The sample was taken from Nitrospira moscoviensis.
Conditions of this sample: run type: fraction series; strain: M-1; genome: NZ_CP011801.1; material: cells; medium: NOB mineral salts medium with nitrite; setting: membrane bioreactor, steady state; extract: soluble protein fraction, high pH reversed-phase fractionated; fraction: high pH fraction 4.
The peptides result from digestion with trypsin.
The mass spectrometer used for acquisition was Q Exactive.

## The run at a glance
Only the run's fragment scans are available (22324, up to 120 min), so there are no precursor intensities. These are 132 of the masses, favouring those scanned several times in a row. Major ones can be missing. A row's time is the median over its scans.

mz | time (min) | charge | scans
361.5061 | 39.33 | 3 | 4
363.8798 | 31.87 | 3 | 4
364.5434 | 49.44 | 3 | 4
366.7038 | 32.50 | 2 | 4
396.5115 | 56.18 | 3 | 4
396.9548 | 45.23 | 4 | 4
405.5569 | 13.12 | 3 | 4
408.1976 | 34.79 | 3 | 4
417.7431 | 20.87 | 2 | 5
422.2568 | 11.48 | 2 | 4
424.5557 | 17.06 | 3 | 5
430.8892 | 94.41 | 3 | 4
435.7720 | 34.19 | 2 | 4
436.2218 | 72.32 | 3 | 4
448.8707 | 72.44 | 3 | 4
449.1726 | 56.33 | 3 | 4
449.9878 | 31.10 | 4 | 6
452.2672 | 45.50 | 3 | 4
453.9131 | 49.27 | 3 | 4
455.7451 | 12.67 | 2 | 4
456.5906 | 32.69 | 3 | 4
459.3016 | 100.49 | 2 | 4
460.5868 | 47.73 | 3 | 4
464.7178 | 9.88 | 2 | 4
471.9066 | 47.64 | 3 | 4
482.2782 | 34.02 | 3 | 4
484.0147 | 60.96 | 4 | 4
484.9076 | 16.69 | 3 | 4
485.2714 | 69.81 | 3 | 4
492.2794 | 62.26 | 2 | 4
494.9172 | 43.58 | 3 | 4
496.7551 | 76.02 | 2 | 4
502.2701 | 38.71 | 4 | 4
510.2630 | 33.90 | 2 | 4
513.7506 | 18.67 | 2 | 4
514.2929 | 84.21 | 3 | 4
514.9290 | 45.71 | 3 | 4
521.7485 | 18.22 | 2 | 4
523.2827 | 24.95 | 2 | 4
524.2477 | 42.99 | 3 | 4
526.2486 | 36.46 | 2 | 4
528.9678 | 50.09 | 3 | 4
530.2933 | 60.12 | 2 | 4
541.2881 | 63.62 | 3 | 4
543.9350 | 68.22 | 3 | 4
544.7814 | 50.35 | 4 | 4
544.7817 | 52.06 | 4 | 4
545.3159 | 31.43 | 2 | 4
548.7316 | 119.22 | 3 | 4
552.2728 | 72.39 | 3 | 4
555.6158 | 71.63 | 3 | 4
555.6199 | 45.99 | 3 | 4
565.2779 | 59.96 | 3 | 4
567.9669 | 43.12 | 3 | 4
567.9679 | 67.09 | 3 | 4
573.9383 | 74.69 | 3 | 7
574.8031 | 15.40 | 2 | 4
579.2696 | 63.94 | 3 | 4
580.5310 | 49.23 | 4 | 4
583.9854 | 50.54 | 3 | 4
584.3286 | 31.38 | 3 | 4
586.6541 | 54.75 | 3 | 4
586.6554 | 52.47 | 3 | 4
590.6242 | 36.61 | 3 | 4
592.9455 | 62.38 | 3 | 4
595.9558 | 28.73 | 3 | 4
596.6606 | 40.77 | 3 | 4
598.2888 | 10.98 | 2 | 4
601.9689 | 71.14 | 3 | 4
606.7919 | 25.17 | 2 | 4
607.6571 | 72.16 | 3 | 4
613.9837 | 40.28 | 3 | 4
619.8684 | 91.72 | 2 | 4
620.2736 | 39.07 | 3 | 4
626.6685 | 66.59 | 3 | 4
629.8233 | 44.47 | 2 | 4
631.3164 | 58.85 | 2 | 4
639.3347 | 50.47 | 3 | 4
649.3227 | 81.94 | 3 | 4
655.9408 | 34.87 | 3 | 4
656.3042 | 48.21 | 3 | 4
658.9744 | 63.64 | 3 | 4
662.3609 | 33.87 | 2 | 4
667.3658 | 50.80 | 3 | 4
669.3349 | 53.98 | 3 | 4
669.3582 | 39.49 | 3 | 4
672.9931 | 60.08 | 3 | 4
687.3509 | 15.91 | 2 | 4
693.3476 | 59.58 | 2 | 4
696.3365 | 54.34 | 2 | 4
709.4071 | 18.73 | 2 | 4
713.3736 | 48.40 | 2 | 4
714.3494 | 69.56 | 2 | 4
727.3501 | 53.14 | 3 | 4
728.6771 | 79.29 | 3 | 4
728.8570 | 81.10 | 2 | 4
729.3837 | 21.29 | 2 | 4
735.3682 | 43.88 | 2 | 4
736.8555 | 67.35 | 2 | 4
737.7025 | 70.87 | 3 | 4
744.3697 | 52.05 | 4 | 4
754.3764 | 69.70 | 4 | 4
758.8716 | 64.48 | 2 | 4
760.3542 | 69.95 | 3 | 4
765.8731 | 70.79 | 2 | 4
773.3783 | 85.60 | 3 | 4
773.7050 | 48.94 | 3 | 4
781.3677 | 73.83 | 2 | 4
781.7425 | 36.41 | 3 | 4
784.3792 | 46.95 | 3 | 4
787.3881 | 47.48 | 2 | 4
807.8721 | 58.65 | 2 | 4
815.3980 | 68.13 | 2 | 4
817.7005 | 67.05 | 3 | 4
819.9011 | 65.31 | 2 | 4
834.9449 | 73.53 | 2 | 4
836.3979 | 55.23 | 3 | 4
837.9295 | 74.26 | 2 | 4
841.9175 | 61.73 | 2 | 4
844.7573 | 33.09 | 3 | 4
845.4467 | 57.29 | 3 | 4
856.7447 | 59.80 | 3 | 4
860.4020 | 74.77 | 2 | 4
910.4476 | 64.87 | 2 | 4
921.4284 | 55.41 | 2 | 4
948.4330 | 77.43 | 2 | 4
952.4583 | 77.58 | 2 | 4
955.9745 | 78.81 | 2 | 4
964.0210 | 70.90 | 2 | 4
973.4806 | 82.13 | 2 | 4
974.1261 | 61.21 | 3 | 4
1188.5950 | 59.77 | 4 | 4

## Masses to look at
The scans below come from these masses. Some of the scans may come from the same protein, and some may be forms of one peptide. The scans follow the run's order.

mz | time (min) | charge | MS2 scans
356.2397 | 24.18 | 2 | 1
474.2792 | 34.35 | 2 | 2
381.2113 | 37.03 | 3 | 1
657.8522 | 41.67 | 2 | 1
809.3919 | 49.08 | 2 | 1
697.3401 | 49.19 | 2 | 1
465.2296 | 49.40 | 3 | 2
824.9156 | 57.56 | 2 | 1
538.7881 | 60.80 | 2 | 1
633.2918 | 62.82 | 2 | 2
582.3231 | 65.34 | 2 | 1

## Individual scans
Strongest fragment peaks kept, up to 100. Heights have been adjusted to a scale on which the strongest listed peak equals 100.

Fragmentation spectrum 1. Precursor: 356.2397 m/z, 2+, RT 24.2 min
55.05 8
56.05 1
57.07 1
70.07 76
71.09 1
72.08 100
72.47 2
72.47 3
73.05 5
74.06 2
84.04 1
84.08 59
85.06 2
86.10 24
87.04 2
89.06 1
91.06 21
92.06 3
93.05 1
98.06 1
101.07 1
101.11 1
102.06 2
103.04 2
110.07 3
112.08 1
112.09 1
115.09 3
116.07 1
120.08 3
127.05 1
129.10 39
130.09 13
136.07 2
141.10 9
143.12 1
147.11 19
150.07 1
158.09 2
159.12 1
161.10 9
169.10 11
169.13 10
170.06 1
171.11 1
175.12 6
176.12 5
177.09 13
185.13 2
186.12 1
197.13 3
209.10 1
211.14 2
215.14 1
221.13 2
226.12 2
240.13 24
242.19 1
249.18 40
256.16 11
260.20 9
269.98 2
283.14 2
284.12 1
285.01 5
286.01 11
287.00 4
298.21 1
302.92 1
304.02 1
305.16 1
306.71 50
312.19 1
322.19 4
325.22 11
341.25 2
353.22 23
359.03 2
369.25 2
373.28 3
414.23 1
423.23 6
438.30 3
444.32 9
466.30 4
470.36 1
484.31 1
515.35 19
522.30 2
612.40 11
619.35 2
Top candidate: VPAALLK
Probability correct: 0.98
Close rivals: none
Fragment matches:
  72.08 V immonium
  70.07 P immonium
  84.08 K-NH3 immonium
  306.71 y6^2
  129.10 y1-H2O
  86.10 L/I immonium
  240.13 internal PAA
  353.22 internal PAAL
  147.11 y1
  515.35 y5
  130.09 y1-NH3
  612.40 y6
  256.16 internal AAL
  169.10 internal PA
  169.13 a2
  260.20 y2
  141.10 internal PA-CO
  444.32 y4
  466.30 internal PAALL
  373.28 y3
  197.13 b2
  185.13 internal AL
  369.25 internal AALL
  101.11 K immonium
  242.19 y2-H2O
  298.21 internal ALL

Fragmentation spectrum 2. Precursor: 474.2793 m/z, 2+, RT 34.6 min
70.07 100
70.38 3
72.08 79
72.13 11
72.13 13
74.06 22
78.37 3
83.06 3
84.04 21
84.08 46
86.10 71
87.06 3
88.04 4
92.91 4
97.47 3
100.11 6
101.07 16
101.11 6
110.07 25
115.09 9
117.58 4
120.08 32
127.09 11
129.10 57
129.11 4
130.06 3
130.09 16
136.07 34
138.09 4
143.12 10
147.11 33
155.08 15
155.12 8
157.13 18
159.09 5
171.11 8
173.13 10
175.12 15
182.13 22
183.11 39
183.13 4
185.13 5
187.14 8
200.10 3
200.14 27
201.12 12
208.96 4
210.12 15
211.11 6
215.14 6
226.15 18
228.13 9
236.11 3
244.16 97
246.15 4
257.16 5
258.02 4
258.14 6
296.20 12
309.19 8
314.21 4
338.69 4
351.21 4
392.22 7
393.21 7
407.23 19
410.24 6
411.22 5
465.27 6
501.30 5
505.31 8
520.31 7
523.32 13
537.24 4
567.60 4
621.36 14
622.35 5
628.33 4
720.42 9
Top candidate: QVVTLYPK
Probability correct: 0.99
Close rivals: none
Fragment matches:
  70.07 P immonium
  244.16 y2
  72.08 V immonium
  86.10 L/I immonium
  129.10 y1-H2O
  84.08 K-NH3 immonium
  183.11 internal VT-H2O
  136.07 Y immonium
  147.11 y1
  200.14 a2
  74.06 T immonium
  84.04 Q-NH3 immonium
  407.23 y3
  226.15 y2-H2O
  130.09 y1-NH3
  101.07 a1
  210.12 b2-H2O
  621.36 y5
  523.32 b5-H2O
  296.20 internal VTL-H2O
  201.12 internal VT
  173.13 internal VT-CO
  720.42 y6
  228.13 b2
  309.19 b3-H2O
  187.14 internal TL-CO
  520.31 y4
  410.24 b4-H2O
  211.11 b2-NH3
  101.11 K immonium
  465.27 prec-H2O^2
  215.14 internal TL
  411.22 b4-NH3
  314.21 internal VTL

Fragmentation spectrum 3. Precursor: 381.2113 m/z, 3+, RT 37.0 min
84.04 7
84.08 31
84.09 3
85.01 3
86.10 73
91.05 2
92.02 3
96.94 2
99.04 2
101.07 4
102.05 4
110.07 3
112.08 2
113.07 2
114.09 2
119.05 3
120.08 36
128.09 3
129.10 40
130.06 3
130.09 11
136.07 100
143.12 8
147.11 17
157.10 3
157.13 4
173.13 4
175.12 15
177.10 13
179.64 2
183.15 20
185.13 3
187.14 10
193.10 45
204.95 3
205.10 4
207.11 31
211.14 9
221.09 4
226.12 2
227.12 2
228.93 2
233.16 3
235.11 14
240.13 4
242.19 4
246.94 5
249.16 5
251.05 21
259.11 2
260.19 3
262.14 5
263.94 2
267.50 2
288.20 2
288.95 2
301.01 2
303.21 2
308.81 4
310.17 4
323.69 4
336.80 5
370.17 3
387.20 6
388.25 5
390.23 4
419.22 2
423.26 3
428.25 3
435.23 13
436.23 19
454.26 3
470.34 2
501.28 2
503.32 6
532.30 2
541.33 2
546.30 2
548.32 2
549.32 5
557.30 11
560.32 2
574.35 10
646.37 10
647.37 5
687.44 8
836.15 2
Top candidate: GYAYLALKDK
Probability correct: 0.99
Close rivals: none
Fragment matches:
  136.07 Y immonium
  86.10 L/I immonium
  193.10 a2
  129.10 y1-H2O
  84.08 K-NH3 immonium
  147.11 y1
  130.09 y1-NH3
  574.35 y5
  687.44 y6
  503.32 y4
  262.14 y2
  221.09 b2
  390.23 y3
  428.25 internal ALKD

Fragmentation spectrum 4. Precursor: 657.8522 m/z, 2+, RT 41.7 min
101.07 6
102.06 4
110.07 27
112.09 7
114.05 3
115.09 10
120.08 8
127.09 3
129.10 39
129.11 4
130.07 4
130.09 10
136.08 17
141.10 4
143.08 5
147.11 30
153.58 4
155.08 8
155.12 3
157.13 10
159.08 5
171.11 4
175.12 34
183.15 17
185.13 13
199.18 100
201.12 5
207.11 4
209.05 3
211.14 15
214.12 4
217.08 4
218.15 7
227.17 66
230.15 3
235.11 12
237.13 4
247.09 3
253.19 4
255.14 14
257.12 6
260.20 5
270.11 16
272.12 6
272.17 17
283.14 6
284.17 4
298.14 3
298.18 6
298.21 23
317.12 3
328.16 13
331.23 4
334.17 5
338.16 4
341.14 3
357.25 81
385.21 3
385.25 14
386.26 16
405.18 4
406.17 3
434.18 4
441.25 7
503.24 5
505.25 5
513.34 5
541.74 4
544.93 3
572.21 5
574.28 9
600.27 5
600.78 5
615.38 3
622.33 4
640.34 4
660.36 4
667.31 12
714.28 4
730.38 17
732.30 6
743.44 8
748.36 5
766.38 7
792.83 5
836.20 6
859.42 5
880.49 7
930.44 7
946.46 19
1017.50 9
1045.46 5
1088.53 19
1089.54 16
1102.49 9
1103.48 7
Top candidate: ILAASEGC(+57.02)GVPIK
Probability correct: 0.99
Close rivals: none
Fragment matches:
  199.18 a2
  357.25 y3
  227.17 b2
  129.10 y1-H2O
  147.11 y1
  298.21 b3
  1088.53 y11
  946.46 y9
  730.38 y7
  130.09 y1-NH3
  1017.50 y10
  260.20 y2
  513.34 y5
  859.42 y8
  102.06 E immonium

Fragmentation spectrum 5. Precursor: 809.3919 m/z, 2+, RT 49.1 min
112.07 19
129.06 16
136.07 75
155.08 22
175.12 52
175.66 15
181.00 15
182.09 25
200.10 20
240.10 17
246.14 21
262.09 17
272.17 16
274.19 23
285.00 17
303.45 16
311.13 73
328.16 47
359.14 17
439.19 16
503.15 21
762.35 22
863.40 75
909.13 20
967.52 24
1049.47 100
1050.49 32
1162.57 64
Top candidate: QAQQLWTQC(+57.02)AEVR
Probability correct: 0.99
Close rivals: none
Fragment matches:
  1049.47 y8
  863.40 y7
  311.13 b3-NH3
  1162.57 y9
  175.12 y1
  328.16 b3
  182.09 b2-H2O
  274.19 y2
  762.35 y6
  200.10 b2
  439.19 b4-NH3

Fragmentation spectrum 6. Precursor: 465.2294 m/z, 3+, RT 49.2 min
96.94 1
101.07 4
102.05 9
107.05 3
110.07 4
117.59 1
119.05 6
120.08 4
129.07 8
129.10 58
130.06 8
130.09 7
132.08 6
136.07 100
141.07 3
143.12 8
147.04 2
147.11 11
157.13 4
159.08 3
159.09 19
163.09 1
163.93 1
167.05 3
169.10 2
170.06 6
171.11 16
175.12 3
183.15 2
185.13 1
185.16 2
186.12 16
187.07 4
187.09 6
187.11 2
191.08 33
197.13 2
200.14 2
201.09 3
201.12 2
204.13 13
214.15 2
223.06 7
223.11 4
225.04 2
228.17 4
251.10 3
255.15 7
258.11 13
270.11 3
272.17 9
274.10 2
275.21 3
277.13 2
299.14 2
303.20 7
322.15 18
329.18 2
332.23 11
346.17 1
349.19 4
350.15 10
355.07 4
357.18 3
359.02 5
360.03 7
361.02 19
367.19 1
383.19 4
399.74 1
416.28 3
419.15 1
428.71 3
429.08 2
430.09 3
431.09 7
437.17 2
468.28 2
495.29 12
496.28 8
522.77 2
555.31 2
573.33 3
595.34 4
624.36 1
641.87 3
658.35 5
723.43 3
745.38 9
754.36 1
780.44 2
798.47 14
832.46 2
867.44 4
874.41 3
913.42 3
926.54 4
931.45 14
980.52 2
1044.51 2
Top candidate: YWLGESYYGKK
Probability correct: 0.99
Close rivals: none
Fragment matches:
  136.07 Y immonium
  129.10 y1-H2O
  159.09 W immonium
  322.15 a2
  931.45 y8
  495.29 y4
  332.23 y3
  147.11 y1
  350.15 b2
  102.05 E immonium
  745.38 y6
  130.09 y1-NH3
  658.35 y5
  349.19 internal YGK
  428.71 y7-H2O^2
  275.21 y2
  274.10 internal GES
  522.77 y9^2

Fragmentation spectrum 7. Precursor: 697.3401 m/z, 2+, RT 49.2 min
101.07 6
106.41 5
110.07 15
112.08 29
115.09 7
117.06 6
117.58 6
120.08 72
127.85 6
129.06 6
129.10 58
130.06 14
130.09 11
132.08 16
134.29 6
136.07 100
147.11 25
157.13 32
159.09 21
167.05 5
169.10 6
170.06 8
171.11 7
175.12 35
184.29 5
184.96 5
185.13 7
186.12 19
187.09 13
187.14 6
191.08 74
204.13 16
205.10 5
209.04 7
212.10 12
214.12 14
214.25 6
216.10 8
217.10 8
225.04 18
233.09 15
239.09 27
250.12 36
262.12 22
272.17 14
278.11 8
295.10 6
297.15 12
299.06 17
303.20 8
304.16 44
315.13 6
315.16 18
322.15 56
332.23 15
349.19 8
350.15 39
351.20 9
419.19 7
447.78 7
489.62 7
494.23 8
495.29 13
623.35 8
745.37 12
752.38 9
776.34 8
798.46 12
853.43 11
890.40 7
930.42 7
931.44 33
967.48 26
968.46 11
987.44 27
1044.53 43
Same neutral mass as scan 6, in a different charge state and at about the same time. Shared peaks include scan 6's b2, y1, y3, y4, y6 and y8.
Top candidate: YWLGESYYGKK
Probability correct: 0.98
Close rivals: none
Fragment matches:
  136.07 Y immonium
  129.10 y1-H2O
  322.15 a2
  1044.53 y9
  350.15 b2
  931.44 y8
  147.11 y1
  159.09 W immonium
  332.23 y3
  495.29 y4
  745.37 y6
  130.09 y1-NH3
  349.19 internal YGK

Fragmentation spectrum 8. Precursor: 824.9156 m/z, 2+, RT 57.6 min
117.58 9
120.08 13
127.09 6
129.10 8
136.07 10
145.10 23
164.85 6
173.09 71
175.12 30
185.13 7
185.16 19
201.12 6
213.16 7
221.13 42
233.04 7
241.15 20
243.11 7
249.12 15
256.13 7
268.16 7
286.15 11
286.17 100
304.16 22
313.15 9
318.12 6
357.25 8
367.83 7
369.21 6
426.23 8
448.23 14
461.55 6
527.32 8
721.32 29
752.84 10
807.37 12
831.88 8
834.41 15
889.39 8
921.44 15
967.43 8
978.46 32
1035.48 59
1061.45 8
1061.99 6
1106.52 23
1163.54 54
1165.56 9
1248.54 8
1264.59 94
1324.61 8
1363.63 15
Top candidate: TALVTGAGGSIGSELC(+57.02)R
Probability correct: 0.99
Close rivals: none
Fragment matches:
  286.17 b3
  1264.59 y13
  173.09 b2
  1035.48 y10
  1163.54 y12
  978.46 y9
  175.12 y1
  721.32 y6
  145.10 a2
  1106.52 y11
  185.16 internal LV-CO
  921.44 y8
  834.41 y7
  448.23 y3
  213.16 internal LV
  185.13 internal AL
  243.11 internal GAGG
  268.16 b3-H2O
  201.12 internal VT
  318.12 y2-NH3

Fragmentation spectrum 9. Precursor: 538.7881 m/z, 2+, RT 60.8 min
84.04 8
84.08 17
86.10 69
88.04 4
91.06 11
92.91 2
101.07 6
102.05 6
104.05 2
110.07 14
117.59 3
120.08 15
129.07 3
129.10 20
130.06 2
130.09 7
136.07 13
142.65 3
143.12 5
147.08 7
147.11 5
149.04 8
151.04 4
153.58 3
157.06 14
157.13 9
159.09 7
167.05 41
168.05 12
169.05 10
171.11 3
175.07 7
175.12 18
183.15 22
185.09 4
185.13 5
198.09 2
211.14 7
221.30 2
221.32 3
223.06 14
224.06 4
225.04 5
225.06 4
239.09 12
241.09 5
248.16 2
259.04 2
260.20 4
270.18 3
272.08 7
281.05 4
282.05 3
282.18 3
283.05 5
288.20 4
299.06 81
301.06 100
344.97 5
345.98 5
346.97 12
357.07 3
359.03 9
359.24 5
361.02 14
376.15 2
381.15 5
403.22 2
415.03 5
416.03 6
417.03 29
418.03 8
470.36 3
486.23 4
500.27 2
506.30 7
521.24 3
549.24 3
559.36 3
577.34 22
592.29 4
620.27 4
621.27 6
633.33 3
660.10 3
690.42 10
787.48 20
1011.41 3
Top candidate: SSDPIAFALR
Probability correct: 0.99
Close rivals: none
Fragment matches:
  86.10 L/I immonium
  577.34 y5
  787.48 y7
  175.12 y1
  120.08 F immonium
  157.06 b2-H2O
  690.42 y6
  175.07 b2
  147.08 a2
  272.08 b3-H2O
  506.30 y4
  359.24 y3
  288.20 y2
  88.04 D immonium
  282.18 internal PIA

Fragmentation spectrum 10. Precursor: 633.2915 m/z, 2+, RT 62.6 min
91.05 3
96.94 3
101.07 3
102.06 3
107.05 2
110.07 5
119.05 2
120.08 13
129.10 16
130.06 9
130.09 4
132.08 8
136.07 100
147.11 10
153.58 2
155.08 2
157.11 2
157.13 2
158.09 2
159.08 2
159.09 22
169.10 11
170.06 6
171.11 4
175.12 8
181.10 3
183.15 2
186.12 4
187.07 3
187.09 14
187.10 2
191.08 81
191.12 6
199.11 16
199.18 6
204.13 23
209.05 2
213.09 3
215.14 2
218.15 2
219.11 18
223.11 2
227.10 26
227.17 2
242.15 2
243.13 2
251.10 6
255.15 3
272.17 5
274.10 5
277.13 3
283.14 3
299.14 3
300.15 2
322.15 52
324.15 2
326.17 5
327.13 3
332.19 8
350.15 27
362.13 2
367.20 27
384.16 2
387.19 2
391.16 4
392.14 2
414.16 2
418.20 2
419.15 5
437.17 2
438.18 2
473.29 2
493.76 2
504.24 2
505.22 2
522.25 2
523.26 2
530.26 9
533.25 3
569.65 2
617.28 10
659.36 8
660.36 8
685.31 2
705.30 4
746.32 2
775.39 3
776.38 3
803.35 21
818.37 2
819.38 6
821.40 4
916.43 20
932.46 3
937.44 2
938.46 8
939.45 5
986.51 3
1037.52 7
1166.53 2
Against scan 7, this peptide measures about 128.10 Da lighter. Shared peaks include scan 7's b2 and y1. Shifted by that mass: that scan's y3 to 204.13 (y2 here), y4 to 367.20 (y3 here), y6 to 617.28 (y5 here), y8 to 803.35 (y7 here), y9 to 916.43 (y8 here).
Top candidate: YWLGESYYGK
Probability correct: 0.99
Close rivals: none
Fragment matches:
  136.07 Y immonium
  322.15 a2
  350.15 b2
  367.20 y3
  204.13 y2
  159.09 W immonium
  803.35 y7
  916.43 y8
  129.10 y1-H2O
  617.28 y5
  147.11 y1
  530.26 y4
  251.10 internal SY
  274.10 internal GES
  171.11 internal LG
  186.12 y2-H2O
  130.09 y1-NH3
  327.13 internal YY
  187.07 internal GE
  102.06 E immonium
  299.14 internal YY-CO
  159.08 internal GE-CO
  387.19 internal LGES
  223.11 internal SY-CO
  300.15 internal LGE
  746.32 y6
  437.17 internal GESY
  414.16 internal SYY
  384.16 internal YYG

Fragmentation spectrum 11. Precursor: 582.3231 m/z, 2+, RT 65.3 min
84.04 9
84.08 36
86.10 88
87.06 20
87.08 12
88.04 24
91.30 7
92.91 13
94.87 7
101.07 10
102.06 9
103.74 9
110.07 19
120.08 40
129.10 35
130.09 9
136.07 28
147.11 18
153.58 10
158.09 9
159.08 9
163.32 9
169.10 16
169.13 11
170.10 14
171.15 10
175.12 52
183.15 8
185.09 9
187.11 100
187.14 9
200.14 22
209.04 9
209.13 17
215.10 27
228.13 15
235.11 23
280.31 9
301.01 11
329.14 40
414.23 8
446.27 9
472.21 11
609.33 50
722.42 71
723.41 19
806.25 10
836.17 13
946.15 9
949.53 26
Top candidate: DVNIIYTGLR
Probability correct: 0.99
Close rivals: none
Fragment matches:
  187.11 a2
  86.10 L/I immonium
  722.42 y6
  175.12 y1
  609.33 y5
  329.14 b3
  136.07 Y immonium
  215.10 b2
  88.04 a1
  200.14 internal NI-CO
  87.06 N immonium
  228.13 internal NI
  446.27 y4
  159.08 internal TG
  158.09 y1-NH3

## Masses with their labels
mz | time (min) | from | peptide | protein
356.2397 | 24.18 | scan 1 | VPAALLK | Putative Tol-Pal system protein YbgF (Modular protein) (A0A0K2GGL8)
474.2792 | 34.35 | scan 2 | QVVTLYPK | Putative Tol-Pal system protein YbgF (Modular protein) (A0A0K2GGL8)
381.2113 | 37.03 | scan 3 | GYAYLALKDK | Putative Tol-Pal system protein YbgF (Modular protein) (A0A0K2GGL8)
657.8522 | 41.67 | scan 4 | ILAASEGC(+57.02)GVPIK | epsC
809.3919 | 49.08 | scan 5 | QAQQLWTQC(+57.02)AEVR | Uncharacterized protein (A0A0K2GFL3)
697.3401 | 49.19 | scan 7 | YWLGESYYGKK | Putative Tol-Pal system protein YbgF (Modular protein) (A0A0K2GGL8)
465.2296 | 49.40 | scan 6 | YWLGESYYGKK | Putative Tol-Pal system protein YbgF (Modular protein) (A0A0K2GGL8)
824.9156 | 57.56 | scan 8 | TALVTGAGGSIGSELC(+57.02)R | epsC
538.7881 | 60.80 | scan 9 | SSDPIAFALR | Uncharacterized protein (A0A0K2GFL3)
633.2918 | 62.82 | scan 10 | YWLGESYYGK | Putative Tol-Pal system protein YbgF (Modular protein) (A0A0K2GGL8)
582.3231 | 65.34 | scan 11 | DVNIIYTGLR | epsC

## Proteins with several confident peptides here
- Scans 1, 2, 3, 6, 7 and 10: 5 peptides of Putative Tol-Pal system protein YbgF (Modular protein) (NITMOv2_3694, A0A0K2GGL8). These scans cover residues 446-456, 478-484, 486-495 and 504-511 of its 529 residues.
- Scans 4, 8 and 11: 3 peptides of Putative polysaccharide biosynthesis protein EpsC (epsC, A0A0K2GFY8). These scans cover residues 242-254, 301-317 and 548-557 of its 633 residues.
- Scans 5 and 9: 2 peptides of Uncharacterized protein (NITMOv2_3356, A0A0K2GFL3). These scans cover residues 2-11 and 466-478 of its 593 residues.